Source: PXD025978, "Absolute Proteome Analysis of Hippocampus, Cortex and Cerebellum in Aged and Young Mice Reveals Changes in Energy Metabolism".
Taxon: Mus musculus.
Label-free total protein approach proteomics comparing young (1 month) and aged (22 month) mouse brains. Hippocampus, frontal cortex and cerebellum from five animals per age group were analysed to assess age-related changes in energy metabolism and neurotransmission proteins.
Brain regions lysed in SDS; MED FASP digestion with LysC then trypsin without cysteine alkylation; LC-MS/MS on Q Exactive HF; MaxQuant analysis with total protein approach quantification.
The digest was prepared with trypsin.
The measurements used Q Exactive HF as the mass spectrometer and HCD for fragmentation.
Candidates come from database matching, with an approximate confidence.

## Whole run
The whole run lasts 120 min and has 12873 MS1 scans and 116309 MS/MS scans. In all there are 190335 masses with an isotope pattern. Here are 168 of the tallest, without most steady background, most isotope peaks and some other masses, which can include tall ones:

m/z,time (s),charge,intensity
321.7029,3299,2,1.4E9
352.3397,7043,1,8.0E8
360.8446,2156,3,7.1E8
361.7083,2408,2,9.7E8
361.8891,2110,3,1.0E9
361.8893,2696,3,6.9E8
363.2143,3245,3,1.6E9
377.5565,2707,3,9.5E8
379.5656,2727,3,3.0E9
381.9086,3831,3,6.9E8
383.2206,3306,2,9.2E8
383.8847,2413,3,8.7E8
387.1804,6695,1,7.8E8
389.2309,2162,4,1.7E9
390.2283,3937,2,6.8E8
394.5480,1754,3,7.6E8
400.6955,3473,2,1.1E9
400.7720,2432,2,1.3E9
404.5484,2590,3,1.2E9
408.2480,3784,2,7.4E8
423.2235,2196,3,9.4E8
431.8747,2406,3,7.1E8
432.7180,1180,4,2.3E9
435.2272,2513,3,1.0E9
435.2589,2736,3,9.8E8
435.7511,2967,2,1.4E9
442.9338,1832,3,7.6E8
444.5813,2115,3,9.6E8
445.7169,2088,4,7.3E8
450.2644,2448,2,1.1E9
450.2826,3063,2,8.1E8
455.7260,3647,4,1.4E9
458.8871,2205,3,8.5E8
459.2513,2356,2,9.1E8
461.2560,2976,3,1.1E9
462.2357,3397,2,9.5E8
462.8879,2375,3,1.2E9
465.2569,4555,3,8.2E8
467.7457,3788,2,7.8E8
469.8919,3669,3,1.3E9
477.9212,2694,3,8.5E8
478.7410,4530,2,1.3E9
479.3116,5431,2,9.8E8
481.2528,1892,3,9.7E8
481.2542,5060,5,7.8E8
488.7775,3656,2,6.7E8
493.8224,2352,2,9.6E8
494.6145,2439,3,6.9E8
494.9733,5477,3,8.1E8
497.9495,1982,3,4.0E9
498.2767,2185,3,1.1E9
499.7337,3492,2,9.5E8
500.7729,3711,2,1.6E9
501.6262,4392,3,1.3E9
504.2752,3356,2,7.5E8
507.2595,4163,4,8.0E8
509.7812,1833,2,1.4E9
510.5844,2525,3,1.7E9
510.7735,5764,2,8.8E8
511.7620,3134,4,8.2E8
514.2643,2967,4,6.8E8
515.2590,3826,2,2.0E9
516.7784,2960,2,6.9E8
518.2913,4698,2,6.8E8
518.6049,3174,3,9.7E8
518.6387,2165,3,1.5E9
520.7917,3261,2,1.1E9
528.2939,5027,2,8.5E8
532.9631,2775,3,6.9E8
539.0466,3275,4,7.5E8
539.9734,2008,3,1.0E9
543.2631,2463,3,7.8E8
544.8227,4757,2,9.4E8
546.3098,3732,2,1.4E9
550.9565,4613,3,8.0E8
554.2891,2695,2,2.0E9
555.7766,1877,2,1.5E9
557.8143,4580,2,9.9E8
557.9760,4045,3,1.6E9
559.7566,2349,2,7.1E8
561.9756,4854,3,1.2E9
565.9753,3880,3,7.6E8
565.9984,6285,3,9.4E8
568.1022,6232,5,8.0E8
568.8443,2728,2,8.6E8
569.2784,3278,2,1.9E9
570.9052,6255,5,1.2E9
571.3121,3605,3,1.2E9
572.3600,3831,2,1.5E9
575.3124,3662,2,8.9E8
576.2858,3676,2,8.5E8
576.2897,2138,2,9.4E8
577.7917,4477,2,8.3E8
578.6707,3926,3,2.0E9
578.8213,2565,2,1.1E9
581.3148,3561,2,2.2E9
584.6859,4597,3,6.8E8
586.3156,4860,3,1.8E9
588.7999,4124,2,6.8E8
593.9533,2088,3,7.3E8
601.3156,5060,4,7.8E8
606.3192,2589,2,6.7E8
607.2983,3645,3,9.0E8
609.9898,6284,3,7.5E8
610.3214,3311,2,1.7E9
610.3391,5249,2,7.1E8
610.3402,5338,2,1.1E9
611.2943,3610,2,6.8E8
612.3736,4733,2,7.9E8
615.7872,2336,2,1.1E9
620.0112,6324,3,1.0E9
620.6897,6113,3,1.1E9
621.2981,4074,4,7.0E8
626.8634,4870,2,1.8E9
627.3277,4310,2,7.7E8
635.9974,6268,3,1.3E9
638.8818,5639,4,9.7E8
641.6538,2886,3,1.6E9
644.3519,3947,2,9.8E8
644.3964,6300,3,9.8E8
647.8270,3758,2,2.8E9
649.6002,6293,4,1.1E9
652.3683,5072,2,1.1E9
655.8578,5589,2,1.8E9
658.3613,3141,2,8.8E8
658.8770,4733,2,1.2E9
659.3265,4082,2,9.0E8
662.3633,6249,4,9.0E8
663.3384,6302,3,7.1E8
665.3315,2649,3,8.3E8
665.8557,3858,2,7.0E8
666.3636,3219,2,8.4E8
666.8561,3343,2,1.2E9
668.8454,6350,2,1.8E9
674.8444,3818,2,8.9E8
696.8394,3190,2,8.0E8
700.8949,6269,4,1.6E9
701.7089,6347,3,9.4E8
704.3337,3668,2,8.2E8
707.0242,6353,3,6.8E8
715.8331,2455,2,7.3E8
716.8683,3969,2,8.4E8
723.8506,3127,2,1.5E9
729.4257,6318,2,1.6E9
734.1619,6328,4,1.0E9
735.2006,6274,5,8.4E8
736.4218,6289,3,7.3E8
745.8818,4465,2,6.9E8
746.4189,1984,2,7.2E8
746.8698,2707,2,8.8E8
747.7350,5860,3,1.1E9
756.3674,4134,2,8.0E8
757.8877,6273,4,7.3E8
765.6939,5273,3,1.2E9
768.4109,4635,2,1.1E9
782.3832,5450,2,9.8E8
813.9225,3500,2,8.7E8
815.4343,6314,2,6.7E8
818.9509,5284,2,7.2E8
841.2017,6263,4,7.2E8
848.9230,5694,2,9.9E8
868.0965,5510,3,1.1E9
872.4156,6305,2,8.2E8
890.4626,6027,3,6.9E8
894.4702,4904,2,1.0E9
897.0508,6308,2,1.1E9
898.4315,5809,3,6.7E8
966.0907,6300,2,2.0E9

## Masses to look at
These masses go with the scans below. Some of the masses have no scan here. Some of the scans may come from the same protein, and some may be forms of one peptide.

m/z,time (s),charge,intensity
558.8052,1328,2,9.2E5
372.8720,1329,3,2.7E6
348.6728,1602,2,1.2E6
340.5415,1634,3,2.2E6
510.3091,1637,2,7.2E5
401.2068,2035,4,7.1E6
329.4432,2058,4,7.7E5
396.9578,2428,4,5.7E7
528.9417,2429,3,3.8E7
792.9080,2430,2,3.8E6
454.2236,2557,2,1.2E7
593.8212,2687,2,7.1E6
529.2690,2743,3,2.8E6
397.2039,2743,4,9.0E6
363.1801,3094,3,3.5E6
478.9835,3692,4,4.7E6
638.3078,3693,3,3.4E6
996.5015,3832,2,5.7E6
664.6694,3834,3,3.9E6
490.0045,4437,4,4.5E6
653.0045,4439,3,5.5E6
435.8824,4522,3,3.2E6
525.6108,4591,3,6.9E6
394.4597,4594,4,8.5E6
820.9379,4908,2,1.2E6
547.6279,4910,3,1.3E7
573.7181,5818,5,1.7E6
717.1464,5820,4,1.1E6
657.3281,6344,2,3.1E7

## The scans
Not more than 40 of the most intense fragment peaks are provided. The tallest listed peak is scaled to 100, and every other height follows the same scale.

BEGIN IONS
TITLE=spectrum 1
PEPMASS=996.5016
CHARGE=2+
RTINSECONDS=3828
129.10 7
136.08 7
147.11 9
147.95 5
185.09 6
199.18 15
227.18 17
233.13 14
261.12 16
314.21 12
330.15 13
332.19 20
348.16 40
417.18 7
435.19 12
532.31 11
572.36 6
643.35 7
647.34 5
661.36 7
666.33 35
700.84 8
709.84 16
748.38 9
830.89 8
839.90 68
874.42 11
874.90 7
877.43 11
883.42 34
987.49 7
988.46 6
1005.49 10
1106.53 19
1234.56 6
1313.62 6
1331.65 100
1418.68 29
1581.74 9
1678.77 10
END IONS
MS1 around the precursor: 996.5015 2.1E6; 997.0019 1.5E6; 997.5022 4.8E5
Assigned peaks: 147.11 is y1+ +K, 332.19 is y3+ +GQ, 532.31 is y5+ +SI, 647.34 is y6+ +D, 748.38 is y7+ +T, 877.43 is y8+ +E, 1005.49 is y9+ +Q, 1106.53 is y10+ +T, 1331.65 is y12+ +PQ, 666.33 is y12++, 1418.68 is y13+ +S, 709.84 is y13++, 1581.74 is y14+ +Y, 839.90 is y15++ +P, 883.42 is y16++ +S, 227.18 is b2+ +LL, 314.21 is b3+ +S, 661.36 is b6+ +PYS, 129.10 is y1-H2O+, 988.46 is y9-NH3+, 700.84 is y13-H2O++, 830.89 is y15-H2O++, 874.42 is y16-H2O++, 874.90 is y16-NH3++, 643.35 is b6-H2O+, 199.18 is a2+, 987.49 is precursor-H2O++, 185.09 is internal SP, 233.13 is internal PY-CO, 261.12 is internal PY, 330.15 is internal SPY-H2O, 348.16 is internal SPY, 435.19 is internal SPYS, 136.08 is Y immonium
Candidates, best first: {"LLSPYSPQTQETDSIGQK": "confident"}
From: Disco-interacting protein 2 homolog B (Dip2b, Q3UH60)

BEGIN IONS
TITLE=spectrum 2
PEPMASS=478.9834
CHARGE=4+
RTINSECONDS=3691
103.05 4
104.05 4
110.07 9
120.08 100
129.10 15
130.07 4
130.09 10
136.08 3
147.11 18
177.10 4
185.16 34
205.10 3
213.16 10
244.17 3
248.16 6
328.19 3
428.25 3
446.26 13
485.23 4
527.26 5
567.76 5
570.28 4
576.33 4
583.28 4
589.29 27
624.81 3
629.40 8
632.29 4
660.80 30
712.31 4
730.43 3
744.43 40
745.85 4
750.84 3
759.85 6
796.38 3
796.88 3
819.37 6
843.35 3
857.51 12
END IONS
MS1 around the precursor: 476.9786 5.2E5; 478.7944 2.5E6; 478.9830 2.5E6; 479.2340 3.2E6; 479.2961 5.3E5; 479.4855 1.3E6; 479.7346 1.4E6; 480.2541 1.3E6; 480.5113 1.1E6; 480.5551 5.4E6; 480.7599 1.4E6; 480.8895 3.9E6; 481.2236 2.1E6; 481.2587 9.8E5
Assigned peaks: 147.11 is y1+ +K, 248.16 is y2+ +T, 446.26 is y4+ +PT, 527.26 is y13+++, 570.28 is y14+++ +E, 589.29 is y15+++ +G, 205.10 is b2+ +FG, 129.10 is y1-H2O+, 130.09 is y1-NH3+, 428.25 is y4-H2O+, 177.10 is a2+, 104.05 is M immonium, 120.08 is F immonium
Candidates, best first: {"FGEIRECMVMRDPTTK": "fairly confident"}
From: RNA-binding protein Musashi homolog 2 (Msi2, Q920Q6)
Further peaks fit a co-eluting peptide: VLDLQQIK [z=2] - 213.16 is b2+, 328.19 is b3+, 629.40 is y5+, 744.43 is y6+, 857.51 is y7+

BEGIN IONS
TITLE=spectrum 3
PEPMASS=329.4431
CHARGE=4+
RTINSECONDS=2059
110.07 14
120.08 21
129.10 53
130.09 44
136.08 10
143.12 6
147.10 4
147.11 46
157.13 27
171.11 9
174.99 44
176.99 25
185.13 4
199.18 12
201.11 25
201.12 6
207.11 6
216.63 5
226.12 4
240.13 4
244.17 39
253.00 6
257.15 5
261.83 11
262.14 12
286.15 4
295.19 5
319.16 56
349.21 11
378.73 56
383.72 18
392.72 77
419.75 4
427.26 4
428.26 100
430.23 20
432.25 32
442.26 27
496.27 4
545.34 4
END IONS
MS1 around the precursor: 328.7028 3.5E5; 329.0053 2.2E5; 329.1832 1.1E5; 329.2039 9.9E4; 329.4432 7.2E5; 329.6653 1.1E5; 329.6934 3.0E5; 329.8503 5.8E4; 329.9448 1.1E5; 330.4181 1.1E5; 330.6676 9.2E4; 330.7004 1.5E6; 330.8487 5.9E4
Assigned peaks: 147.11 is y1+ +K, 262.14 is y2+ +D, 319.16 is y3+ +G, 432.25 is y4+ +L, 216.63 is y4++, 257.15 is b4++, 349.21 is b6++ +IA, 392.72 is b7++ +S, 442.26 is b8++ +V, 129.10 is y1-H2O+, 130.09 is y1-NH3+, 496.27 is b4-NH3+, 383.72 is b7-H2O++, 428.26 is internal RIAS
Candidates, best first: {"RAERIASVLGDK": "confident"}
From: Disco-interacting protein 2 homolog B (Dip2b, Q3UH60)

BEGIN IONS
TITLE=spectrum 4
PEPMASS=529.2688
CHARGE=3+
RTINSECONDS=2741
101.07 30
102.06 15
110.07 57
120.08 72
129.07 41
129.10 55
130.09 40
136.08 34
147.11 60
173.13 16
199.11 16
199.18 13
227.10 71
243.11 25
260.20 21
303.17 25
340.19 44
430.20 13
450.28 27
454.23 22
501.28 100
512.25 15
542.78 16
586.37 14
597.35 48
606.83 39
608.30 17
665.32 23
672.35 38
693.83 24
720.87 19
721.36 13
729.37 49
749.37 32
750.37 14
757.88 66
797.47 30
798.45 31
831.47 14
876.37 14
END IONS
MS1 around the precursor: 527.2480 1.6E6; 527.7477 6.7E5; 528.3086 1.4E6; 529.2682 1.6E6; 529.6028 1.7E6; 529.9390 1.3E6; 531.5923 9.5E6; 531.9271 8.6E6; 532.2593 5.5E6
Assigned peaks: 147.11 is y1+ +K, 450.28 is y3+ +FR, 597.35 is y4+ +F, 797.47 is y6+ +SL, 606.83 is y10++, 672.35 is y11++ +M, 729.37 is y12++ +N, 757.88 is y13++ +G, 129.07 is b2+ +AG, 243.11 is b3+ +N, 876.37 is b9+, 129.10 is y1-H2O+, 130.09 is y1-NH3+, 749.37 is y13-NH3++, 101.07 is a2+, 120.08 is F immonium
Candidates, best first: {"AGNMSRGN[+0.9840]SLFFRK": "fairly confident"}
From: Mitochondrial carrier homolog 2 (Mtch2, Q791V5)

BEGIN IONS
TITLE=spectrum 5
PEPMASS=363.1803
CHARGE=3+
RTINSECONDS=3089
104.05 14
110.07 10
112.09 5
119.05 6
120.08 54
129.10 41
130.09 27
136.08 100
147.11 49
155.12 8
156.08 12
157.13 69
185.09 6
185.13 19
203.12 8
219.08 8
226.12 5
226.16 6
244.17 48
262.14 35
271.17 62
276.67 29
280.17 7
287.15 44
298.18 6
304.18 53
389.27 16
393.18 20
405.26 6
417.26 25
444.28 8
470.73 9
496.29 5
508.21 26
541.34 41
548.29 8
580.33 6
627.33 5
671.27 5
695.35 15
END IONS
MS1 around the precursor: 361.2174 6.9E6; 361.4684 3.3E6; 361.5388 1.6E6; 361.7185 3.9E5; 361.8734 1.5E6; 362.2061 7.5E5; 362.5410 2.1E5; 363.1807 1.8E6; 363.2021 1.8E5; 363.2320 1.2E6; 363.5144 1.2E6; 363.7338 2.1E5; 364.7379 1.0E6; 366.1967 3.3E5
Assigned peaks: 147.11 is y1+ +K, 262.14 is y2+ +D, 393.18 is y3+ +M, 508.21 is y4+ +D, 671.27 is y5+ +Y, 470.73 is y7++ +RI, 304.18 is b2+ +FR, 417.26 is b3+ +I, 580.33 is b4+ +Y, 695.35 is b5+ +D, 129.10 is y1-H2O+, 130.09 is y1-NH3+, 287.15 is b2-NH3+, 389.27 is a3+, 548.29 is internal RIYD, 104.05 is M immonium, 112.09 is R-NH3 immonium, 120.08 is F immonium, 136.08 is Y immonium
Candidates, best first: {"FRIYDMDK": "confident"}
From: Calcineurin subunit B type 1 (Ppp3r1, Q63810)

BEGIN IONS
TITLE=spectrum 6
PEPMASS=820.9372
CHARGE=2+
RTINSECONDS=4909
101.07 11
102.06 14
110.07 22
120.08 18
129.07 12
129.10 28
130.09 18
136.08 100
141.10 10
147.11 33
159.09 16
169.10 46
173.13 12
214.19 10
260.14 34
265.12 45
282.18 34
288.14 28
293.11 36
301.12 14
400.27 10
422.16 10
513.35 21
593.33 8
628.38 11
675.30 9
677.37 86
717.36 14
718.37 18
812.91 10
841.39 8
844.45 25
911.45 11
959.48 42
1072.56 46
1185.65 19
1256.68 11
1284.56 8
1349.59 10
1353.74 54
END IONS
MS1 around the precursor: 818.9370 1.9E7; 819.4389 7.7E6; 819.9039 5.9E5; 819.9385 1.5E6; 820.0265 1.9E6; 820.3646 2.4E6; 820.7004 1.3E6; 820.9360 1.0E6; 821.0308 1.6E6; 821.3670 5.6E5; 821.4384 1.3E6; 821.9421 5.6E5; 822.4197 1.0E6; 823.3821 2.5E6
Assigned peaks: 147.11 is y1+ +K, 400.27 is y3+ +PR, 513.35 is y4+ +L, 628.38 is y5+ +D, 844.45 is y7+ +TD, 959.48 is y8+ +D, 1072.56 is y9+ +I, 1185.65 is y10+ +I, 593.33 is y10++, 1256.68 is y11+ +A, 1353.74 is y12+ +P, 677.37 is y12++, 288.14 is b2+ +TW, 129.10 is y1-H2O+, 130.09 is y1-NH3+, 260.14 is a2+, 141.10 is internal PA-CO, 169.10 is internal PA, 282.18 is internal PAI, 159.09 is W immonium
Candidates, best first: {"TWPAIIDTDDLPRK": "confident"}
From: Disco-interacting protein 2 homolog B (Dip2b, Q3UH60)

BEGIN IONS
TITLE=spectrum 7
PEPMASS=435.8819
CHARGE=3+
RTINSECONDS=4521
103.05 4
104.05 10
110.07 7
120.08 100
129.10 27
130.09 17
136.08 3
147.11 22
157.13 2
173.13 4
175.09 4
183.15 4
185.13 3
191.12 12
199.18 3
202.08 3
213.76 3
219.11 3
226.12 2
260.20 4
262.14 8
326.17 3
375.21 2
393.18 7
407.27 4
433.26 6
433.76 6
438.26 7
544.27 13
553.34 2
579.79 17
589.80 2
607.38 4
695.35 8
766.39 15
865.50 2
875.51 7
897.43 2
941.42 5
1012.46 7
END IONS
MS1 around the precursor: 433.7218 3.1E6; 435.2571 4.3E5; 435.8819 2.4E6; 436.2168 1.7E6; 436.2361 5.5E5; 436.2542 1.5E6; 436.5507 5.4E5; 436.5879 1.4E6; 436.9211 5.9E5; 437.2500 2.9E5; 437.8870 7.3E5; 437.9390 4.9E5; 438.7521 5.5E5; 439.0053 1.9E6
Relative to scan 5, this peptide measures about 218.10 Da heavier. The peaks in common include scan 5's y1+, y2+ and y3+. Moved by the same mass, divided by the ion's charge: scan 5's y7++ to 579.79 (y9++ here).
Assigned peaks: 147.11 is y1+ +K, 262.14 is y2+ +D, 393.18 is y3+ +M, 544.27 is y8++, 579.79 is y9++ +A, 219.11 is b2+ +FA, 129.10 is y1-H2O+, 130.09 is y1-NH3+, 191.12 is a2+, 375.21 is internal AFR, 433.26 is internal RIY, 104.05 is M immonium, 120.08 is F immonium, 136.08 is Y immonium
Candidates, best first: {"FAFRIYDMDK": "confident"}
From: Calcineurin subunit B type 1 (Ppp3r1, Q63810)

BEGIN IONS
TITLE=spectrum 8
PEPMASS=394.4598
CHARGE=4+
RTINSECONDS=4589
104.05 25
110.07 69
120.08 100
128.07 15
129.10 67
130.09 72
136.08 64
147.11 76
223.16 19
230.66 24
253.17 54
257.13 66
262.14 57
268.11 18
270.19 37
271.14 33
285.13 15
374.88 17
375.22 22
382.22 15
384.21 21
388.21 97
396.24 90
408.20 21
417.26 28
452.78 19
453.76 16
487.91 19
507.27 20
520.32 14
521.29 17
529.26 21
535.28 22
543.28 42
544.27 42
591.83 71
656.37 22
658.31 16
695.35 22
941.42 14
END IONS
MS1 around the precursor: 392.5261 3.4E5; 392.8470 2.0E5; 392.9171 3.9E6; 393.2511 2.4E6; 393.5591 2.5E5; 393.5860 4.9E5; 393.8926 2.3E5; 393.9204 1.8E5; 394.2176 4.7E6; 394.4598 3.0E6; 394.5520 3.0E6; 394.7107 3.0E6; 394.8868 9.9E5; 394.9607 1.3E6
Relative to scan 7, this peptide measures about 269.19 Da heavier. The peaks in common include scan 7's y1+, y2+ and y8++.
Assigned peaks: 147.11 is y1+ +K, 262.14 is y2+ +D, 544.27 is y8++, 487.91 is y11+++ +RFA, 270.19 is b2+ +LR, 417.26 is b3+ +F, 396.24 is b6++ +AFR, 452.78 is b7++ +I, 591.83 is b9++ +YD, 129.10 is y1-H2O+, 130.09 is y1-NH3+, 253.17 is b2-NH3+, 375.22 is internal RFA, 104.05 is M immonium, 120.08 is F immonium, 136.08 is Y immonium
Candidates, best first: {"LRFAFRIYDMDK": "confident"}
From: Calcineurin subunit B type 1 (Ppp3r1, Q63810)

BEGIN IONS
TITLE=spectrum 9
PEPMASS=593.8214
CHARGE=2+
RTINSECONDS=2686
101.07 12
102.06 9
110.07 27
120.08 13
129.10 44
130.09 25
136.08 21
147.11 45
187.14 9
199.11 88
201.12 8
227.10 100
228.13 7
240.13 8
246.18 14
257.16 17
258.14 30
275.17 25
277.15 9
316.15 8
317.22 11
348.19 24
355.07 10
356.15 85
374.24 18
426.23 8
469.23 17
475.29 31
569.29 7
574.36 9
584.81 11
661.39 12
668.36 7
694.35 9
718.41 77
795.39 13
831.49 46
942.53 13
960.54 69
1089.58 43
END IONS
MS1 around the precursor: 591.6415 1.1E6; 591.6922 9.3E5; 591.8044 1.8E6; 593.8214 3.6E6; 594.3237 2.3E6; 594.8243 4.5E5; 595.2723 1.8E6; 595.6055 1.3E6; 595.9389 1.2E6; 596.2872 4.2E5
Assigned peaks: 147.11 is y1+ +K, 275.17 is y2+ +Q, 374.24 is y3+ +V, 475.29 is y4+ +T, 574.36 is y5+ +V, 661.39 is y6+ +S, 718.41 is y7+ +G, 831.49 is y8+ +L, 960.54 is y9+ +E, 1089.58 is y10+ +E, 227.10 is b2+ +PE, 356.15 is b3+ +E, 469.23 is b4+ +L, 129.10 is y1-H2O+, 130.09 is y1-NH3+, 257.16 is y2-H2O+, 258.14 is y2-NH3+, 942.53 is y9-H2O+, 694.35 is b7-H2O+, 795.39 is b8-H2O+, 199.11 is a2+, 584.81 is precursor-H2O++, 201.12 is internal VT, 228.13 is internal VQ, 101.07 is Q immonium, 102.06 is E immonium
Candidates, best first: {"PEELGSVTVQK": "confident"}
From: Mitochondrial carrier homolog 2 (Mtch2, Q791V5)

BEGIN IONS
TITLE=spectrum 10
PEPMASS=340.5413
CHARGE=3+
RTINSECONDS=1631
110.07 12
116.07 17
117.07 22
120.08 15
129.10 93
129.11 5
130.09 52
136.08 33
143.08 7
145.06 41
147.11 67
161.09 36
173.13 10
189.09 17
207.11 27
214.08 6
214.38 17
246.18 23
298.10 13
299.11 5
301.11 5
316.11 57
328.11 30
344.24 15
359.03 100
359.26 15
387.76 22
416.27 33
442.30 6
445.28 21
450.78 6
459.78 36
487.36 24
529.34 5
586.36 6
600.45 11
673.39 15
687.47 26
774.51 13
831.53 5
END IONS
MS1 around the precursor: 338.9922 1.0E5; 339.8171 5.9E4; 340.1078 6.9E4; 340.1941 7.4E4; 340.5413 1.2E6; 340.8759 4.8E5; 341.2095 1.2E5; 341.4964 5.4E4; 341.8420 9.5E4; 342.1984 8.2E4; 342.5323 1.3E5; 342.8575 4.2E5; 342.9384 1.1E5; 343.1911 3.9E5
Assigned peaks: 147.11 is y1+ +K, 246.18 is y2+ +V, 359.26 is y3+ +I, 487.36 is y4+ +K, 600.45 is y5+ +I, 687.47 is y6+ +S, 344.24 is y6++, 774.51 is y7+ +S, 387.76 is y7++, 831.53 is y8+ +G, 416.27 is y8++, 459.78 is y9++ +S, 189.09 is b2+ +TS, 129.10 is y1-H2O+, 130.09 is y1-NH3+, 450.78 is y9-H2O++, 161.09 is a2+, 117.07 is internal SG-CO, 145.06 is internal SG
Candidates, best first: {"TSGSSIKIVK": "confident"}
From: ATP synthase F(1) complex subunit epsilon, mitochondrial (Atp5f1e, P56382)

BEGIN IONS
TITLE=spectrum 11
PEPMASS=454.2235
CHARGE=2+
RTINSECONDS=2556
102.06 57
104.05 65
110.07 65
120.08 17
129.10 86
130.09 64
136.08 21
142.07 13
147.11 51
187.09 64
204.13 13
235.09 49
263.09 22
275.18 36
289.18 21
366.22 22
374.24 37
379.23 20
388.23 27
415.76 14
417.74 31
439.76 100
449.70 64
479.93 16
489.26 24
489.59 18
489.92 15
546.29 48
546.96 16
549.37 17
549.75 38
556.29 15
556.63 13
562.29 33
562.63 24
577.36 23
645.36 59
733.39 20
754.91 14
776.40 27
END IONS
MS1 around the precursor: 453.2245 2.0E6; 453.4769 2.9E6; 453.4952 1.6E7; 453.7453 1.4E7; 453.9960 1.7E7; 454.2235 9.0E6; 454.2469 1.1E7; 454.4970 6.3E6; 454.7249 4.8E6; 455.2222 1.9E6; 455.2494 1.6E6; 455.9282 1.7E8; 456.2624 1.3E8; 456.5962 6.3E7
Assigned peaks: 147.11 is y1+ +K, 374.24 is y3+ +NL, 489.26 is y4+ +N[+0.9840], 546.29 is y5+ +G, 645.36 is y6+ +V, 776.40 is y7+ +M, 263.09 is b2+ +MM, 129.10 is y1-H2O+, 130.09 is y1-NH3+, 235.09 is a2+, 104.05 is M immonium
Candidates, best first: {"MMVGN[+0.9840]NLK": "fairly confident", "MMVGNN[+0.9840]LK": "doubtful"}
Same sequence; the site is what is uncertain.
From: Calcineurin subunit B type 1 (Ppp3r1, Q63810) (or a close relative)

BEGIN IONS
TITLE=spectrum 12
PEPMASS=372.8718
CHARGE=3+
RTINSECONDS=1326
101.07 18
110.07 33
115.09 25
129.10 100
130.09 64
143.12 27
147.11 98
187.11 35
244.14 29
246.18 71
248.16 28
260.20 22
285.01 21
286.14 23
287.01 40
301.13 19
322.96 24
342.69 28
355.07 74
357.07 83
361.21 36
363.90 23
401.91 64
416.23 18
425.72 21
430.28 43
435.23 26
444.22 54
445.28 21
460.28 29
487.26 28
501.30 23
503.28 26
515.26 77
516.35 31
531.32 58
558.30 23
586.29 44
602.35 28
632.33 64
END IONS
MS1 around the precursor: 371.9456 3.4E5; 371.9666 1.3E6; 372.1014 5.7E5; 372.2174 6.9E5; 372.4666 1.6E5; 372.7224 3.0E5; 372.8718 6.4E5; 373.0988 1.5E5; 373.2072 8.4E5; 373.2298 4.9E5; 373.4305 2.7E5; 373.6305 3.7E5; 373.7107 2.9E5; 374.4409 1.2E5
Assigned peaks: 147.11 is y1+ +K, 246.18 is y2+ +V, 361.21 is y3+ +D, 460.28 is y4+ +V, 531.32 is y5+ +A, 602.35 is y6+ +A, 444.22 is b4+, 515.26 is b5+ +A, 586.29 is b6+ +A, 129.10 is y1-H2O+, 130.09 is y1-NH3+, 416.23 is a4+, 487.26 is a5+, 558.30 is a6+, 286.14 is internal AVD
Candidates, best first: {"SREAAAAVDVK": "confident"}
From: Disco-interacting protein 2 homolog B (Dip2b, Q3UH60)

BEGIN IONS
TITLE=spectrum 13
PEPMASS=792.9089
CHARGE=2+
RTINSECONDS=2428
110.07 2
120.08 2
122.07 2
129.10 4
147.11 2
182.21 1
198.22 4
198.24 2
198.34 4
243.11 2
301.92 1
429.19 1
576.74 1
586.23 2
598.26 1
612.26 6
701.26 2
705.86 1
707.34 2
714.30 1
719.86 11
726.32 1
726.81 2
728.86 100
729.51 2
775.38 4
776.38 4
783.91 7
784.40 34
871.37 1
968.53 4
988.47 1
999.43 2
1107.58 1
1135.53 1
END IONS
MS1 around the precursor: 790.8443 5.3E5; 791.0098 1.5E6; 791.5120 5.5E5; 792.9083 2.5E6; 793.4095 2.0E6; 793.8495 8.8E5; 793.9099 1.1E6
Assigned peaks: 147.11 is y1+ +K, 968.53 is y8+, 243.11 is b3+ +AGN, 988.47 is b10+, 1135.53 is b11+ +F, 719.86 is b13++ +FR, 129.10 is y1-H2O+, 429.19 is b9-H2O++, 783.91 is precursor-H2O++, 784.40 is precursor-NH3++, 120.08 is F immonium
Candidates, best first: {"AGNMSRGNSLFFRK": "fairly confident"}
From: Mitochondrial carrier homolog 2 (Mtch2, Q791V5)

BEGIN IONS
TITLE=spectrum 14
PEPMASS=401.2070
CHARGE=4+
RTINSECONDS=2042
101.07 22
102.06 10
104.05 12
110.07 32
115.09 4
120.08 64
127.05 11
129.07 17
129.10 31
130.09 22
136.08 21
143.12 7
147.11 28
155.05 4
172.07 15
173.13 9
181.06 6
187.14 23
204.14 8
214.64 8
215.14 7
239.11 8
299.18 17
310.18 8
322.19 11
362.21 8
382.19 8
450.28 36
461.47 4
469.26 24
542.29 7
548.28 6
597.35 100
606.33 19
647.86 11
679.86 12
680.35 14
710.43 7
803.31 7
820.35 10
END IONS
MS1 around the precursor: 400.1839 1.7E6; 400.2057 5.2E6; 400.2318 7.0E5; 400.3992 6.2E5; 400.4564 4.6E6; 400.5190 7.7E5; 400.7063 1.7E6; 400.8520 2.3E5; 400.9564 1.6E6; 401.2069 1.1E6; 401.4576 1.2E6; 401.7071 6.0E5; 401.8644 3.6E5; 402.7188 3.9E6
Assigned peaks: 147.11 is y1+ +K, 450.28 is y3+ +FR, 597.35 is y4+ +F, 299.18 is y4++, 710.43 is y5+ +L, 606.33 is y10++, 679.86 is y11++ +M[+15.9949], 129.07 is b2+ +AG, 129.10 is y1-H2O+, 130.09 is y1-NH3+, 647.86 is y11-CH4SO++, 101.07 is a2+, 172.07 is internal GN, 104.05 is M immonium, 120.08 is F immonium, 680.35 is y11++ isotope
Candidates, best first: {"AGNM[+15.9949]SRGNSLFFRK via the M+1 peak": "confident"}
From: Mitochondrial carrier homolog 2 (Mtch2, Q791V5)

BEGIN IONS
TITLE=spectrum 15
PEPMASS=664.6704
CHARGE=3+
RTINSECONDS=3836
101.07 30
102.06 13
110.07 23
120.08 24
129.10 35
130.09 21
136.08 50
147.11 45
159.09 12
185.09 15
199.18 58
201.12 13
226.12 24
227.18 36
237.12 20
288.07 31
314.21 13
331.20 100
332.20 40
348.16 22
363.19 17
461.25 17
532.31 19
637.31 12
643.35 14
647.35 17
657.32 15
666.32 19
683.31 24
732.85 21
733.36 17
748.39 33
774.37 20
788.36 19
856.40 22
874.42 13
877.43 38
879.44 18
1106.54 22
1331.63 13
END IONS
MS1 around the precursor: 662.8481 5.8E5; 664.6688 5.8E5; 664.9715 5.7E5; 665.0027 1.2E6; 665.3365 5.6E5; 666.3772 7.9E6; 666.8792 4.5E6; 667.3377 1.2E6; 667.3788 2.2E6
The same neutral mass as scan 1, at another charge and at about the same time. The peaks in common include scan 1's y1+, y3+, y5+, y7+, y8+, y10+, y12+ and y12++.
Assigned peaks: 147.11 is y1+ +K, 332.20 is y3+ +GQ, 532.31 is y5+ +SI, 748.39 is y7+ +TD, 877.43 is y8+ +E, 1106.54 is y10+ +TQ, 1331.63 is y12+ +PQ, 666.32 is y12++, 227.18 is b2+ +LL, 314.21 is b3+ +S, 129.10 is y1-H2O+, 130.09 is y1-NH3+, 657.32 is y12-H2O++, 643.35 is b6-H2O+, 199.18 is a2+, 185.09 is internal SP, 201.12 is internal LS, 226.12 is internal PQ, 348.16 is internal SPY, 101.07 is Q immonium, 102.06 is E immonium, 136.08 is Y immonium
Candidates, best first: {"LLSPYSPQTQETDSIGQK": "confident"}
From: Disco-interacting protein 2 homolog B (Dip2b, Q3UH60)

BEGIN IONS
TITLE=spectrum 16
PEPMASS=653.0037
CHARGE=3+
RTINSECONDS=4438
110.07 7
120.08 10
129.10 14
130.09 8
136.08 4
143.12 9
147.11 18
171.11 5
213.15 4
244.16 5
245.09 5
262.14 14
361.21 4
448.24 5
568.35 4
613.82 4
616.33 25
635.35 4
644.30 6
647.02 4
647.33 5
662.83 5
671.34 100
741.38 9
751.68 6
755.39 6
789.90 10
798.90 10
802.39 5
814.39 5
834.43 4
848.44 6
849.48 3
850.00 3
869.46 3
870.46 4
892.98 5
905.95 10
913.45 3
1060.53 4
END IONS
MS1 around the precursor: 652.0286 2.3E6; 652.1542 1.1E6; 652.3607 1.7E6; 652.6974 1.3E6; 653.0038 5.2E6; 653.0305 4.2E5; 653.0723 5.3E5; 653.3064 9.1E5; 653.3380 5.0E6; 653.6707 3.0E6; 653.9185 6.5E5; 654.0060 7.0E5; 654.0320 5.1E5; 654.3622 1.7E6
Assigned peaks: 147.11 is y1+ +K, 262.14 is y2+ +D, 361.21 is y3+ +V, 448.24 is y4+ +S, 616.33 is y6+ +PA, 802.39 is y8+ +AD, 613.82 is b11++, 671.34 is b12++ +D, 755.39 is b14++ +PA, 798.90 is b15++ +S, 848.44 is b16++ +V, 905.95 is b17++ +D, 129.10 is y1-H2O+, 130.09 is y1-NH3+, 662.83 is b12-NH3++, 789.90 is b15-H2O++, 647.33 is precursor-NH3+++, 120.08 is F immonium
Candidates, best first: {"RSRGFGFVTFADPASVDK": "fairly confident"}
From: RNA-binding protein Musashi homolog 2 (Msi2, Q920Q6)

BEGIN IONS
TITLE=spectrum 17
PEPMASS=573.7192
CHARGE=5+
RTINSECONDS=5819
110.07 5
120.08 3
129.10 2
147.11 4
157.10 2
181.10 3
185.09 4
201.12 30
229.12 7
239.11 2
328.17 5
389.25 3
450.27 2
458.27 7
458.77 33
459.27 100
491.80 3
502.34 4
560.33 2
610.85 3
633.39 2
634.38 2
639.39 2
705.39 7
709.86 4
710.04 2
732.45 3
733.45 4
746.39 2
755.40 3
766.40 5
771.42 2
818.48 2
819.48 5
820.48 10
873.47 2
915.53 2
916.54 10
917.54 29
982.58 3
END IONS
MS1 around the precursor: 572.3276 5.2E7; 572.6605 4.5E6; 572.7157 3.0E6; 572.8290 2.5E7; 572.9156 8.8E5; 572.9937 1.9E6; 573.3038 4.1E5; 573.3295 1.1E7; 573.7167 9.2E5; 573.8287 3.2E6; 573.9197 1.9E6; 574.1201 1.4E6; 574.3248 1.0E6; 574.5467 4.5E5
Assigned peaks: 389.25 is y3+ +TLR, 502.34 is y4+ +I, 982.58 is y8+, 491.80 is y8++, 560.33 is y9++ +H, 610.85 is y10++ +T, 709.86 is b13++, 766.40 is b14++ +L, 873.47 is b16++ +IT, 755.40 is b20+++, 110.07 is H immonium, 120.08 is F immonium
Candidates, best first: {"ETTREMIARSAATLITHPFHVITLR": "fairly confident"}
From: Mitochondrial carrier homolog 2 (Mtch2, Q791V5)

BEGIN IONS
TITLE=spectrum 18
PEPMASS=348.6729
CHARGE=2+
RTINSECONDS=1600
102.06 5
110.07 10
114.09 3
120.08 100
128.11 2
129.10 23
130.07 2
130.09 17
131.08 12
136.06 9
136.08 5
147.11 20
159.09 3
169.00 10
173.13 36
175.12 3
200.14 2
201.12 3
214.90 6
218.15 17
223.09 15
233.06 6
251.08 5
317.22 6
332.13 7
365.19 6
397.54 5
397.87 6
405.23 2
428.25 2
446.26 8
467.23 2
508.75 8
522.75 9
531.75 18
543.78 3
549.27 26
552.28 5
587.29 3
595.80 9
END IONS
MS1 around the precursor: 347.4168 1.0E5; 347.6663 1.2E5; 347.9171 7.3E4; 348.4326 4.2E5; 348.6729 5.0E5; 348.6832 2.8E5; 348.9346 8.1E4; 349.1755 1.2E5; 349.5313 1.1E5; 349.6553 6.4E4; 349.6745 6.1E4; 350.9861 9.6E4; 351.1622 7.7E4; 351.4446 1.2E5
Assigned peaks: none made
Candidates, best first: no reliable match

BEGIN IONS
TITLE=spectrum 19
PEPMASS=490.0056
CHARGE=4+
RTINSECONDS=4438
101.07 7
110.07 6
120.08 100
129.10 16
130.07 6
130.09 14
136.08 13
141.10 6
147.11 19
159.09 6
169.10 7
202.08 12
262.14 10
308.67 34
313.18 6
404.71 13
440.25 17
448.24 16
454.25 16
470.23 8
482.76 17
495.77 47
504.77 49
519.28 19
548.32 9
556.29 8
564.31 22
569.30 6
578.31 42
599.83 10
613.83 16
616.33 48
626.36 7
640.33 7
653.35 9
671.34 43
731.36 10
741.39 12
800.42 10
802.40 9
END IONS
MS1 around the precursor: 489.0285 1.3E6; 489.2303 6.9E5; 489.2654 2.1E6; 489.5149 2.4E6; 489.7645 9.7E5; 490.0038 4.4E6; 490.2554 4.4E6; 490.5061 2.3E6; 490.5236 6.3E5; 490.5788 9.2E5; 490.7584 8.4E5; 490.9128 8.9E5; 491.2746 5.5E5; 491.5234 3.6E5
Same neutral mass as scan 16, at another charge and at about the same time. Shared peaks include that scan's b11++, b12++, y1+, y2+, y4+, y6+ and y8+.
Assigned peaks: 147.11 is y1+ +K, 262.14 is y2+ +D, 448.24 is y4+ +SV, 519.28 is y5+ +A, 616.33 is y6+ +P, 308.67 is y6++, 731.36 is y7+ +D, 802.40 is y8+ +A, 404.71 is b7++, 454.25 is b8++ +V, 504.77 is b9++ +T, 578.31 is b10++ +F, 613.83 is b11++ +A, 671.34 is b12++ +D, 129.10 is y1-H2O+, 130.09 is y1-NH3+, 495.77 is b9-H2O++, 569.30 is b10-H2O++, 141.10 is internal PA-CO, 169.10 is internal PA, 470.23 is internal PASVD, 120.08 is F immonium
Candidates, best first: {"RSRGFGFVTFADPASVDK": "confident"}
From: RNA-binding protein Musashi homolog 2 (Msi2, Q920Q6)
Further peaks fit a co-eluting peptide: GGPRVWFVSNIDGTHIAK [z=4] - 626.36 is y6+, 653.35 is b6+, 741.39 is y7+, 800.42 is b7+

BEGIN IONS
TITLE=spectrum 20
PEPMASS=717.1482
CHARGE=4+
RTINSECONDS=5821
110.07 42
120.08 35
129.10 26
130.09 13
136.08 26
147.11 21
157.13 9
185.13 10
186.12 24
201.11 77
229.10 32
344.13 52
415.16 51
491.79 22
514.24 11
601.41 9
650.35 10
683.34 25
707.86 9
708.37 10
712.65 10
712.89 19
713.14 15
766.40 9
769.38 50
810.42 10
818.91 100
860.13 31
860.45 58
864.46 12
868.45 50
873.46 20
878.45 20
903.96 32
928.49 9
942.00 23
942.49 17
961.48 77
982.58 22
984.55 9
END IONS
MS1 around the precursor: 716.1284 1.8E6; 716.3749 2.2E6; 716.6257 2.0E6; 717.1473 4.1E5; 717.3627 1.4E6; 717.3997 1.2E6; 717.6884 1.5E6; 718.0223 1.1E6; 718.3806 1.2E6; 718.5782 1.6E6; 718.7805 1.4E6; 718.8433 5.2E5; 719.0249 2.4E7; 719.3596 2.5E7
Assigned peaks: 601.41 is y5+, 982.58 is y8+ +PFH, 491.79 is y8++, 766.40 is b14++, 873.46 is b16++ +IT, 942.00 is b17++ +H, 186.12 is y3-H2O++, 864.46 is b16-H2O++, 712.65 is precursor-NH3++++, 110.07 is H immonium, 120.08 is F immonium
Candidates, best first: {"ETTREMIARSAATLITHPFHVITLR via the M+1 peak": "tentative"}
From: Mitochondrial carrier homolog 2 (Mtch2, Q791V5), if the peptide is right

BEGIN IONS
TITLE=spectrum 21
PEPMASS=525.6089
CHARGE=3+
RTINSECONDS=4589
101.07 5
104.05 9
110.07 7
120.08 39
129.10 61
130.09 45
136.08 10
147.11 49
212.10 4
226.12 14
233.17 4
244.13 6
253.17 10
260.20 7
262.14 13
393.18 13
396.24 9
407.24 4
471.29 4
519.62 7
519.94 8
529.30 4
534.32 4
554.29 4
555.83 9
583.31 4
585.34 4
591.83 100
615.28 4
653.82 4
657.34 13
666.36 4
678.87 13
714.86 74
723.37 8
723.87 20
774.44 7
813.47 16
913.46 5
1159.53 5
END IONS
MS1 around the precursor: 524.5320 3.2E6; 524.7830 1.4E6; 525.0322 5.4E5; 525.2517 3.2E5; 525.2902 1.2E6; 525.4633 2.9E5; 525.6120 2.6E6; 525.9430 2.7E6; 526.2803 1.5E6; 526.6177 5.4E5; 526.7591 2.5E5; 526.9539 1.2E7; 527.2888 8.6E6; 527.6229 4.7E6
Same neutral mass as scan 8, at another charge and at about the same time. The peaks in common include that scan's b6++, b9++, y1+ and y2+.
Assigned peaks: 147.11 is y1+ +K, 262.14 is y2+ +D, 393.18 is y3+ +M, 396.24 is b6++, 591.83 is b9++ +IYD, 657.34 is b10++ +M, 714.86 is b11++ +D, 129.10 is y1-H2O+, 130.09 is y1-NH3+, 244.13 is y2-H2O+, 253.17 is b2-NH3+, 774.44 is b6-NH3+, 583.31 is b9-NH3++, 104.05 is M immonium, 120.08 is F immonium, 136.08 is Y immonium
Candidates, best first: {"LRFAFRIYDMDK": "fairly confident"}
From: Calcineurin subunit B type 1 (Ppp3r1, Q63810)

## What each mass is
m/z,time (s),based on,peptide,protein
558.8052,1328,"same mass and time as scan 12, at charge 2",SREAAAAVDVK,Dip2b
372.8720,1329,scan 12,SREAAAAVDVK,Dip2b
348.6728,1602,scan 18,unassigned,-
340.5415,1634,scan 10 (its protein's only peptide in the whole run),TSGSSIKIVK,Atp5f1e (rests on one peptide)
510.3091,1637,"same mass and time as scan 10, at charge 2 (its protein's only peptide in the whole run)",TSGSSIKIVK,Atp5f1e (rests on one peptide)
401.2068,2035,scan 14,AGNM[+15.9949]SRGNSLFFRK via the M+1 peak,Mtch2
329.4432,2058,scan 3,RAERIASVLGDK,Dip2b
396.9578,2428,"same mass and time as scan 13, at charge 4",AGNMSRGNSLFFRK,Mtch2
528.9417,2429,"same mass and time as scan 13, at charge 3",AGNMSRGNSLFFRK,Mtch2
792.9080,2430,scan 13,AGNMSRGNSLFFRK,Mtch2
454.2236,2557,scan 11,MMVGN[+0.9840]NLK (site uncertain),Ppp3r1 (or a close relative)
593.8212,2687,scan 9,PEELGSVTVQK,Mtch2
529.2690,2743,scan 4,AGNMSRGN[+0.9840]SLFFRK,Mtch2
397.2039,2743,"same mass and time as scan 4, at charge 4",AGNMSRGN[+0.9840]SLFFRK,Mtch2
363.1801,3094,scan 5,FRIYDMDK,Ppp3r1
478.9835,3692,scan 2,FGEIRECMVMRDPTTK,Msi2
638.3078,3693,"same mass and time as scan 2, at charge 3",FGEIRECMVMRDPTTK,Msi2
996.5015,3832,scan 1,LLSPYSPQTQETDSIGQK,Dip2b
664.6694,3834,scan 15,LLSPYSPQTQETDSIGQK,Dip2b
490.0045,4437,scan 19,RSRGFGFVTFADPASVDK,Msi2
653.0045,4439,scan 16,RSRGFGFVTFADPASVDK,Msi2
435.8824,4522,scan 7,FAFRIYDMDK,Ppp3r1
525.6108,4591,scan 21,LRFAFRIYDMDK,Ppp3r1
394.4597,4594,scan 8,LRFAFRIYDMDK,Ppp3r1
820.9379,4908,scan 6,TWPAIIDTDDLPRK,Dip2b
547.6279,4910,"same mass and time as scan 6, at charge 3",TWPAIIDTDDLPRK,Dip2b
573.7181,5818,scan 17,ETTREMIARSAATLITHPFHVITLR,Mtch2
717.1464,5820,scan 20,ETTREMIARSAATLITHPFHVITLR via the M+1 peak (uncertain),"Mtch2, if the peptide is right"
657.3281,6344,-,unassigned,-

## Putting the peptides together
- Scans 1, 3, 6, 12 and 15: 4 peptides of Disco-interacting protein 2 homolog B (Dip2b, Q3UH60). These scans cover residues 48-65, 1027-1038 and 1113-1137 of its 1574 residues.
- Scans 2, 16 and 19: 2 peptides of RNA-binding protein Musashi homolog 2 (Msi2, Q920Q6). These scans cover residues 44-77 of its 346 residues.
- Scans 4, 9, 13, 14 and 17: 3 peptides of Mitochondrial carrier homolog 2 (Mtch2, Q791V5). These scans cover residues 101-111, 123-147 and 275-288 of its 303 residues. Scan 20 may belong here too.
- Scans 5, 7, 8, 11 and 21: 4 peptides of Calcineurin subunit B type 1 (Ppp3r1, Q63810). These scans cover residues 92-103 and 118-125 of its 170 residues. 1 of the peptides could also come from a close relative.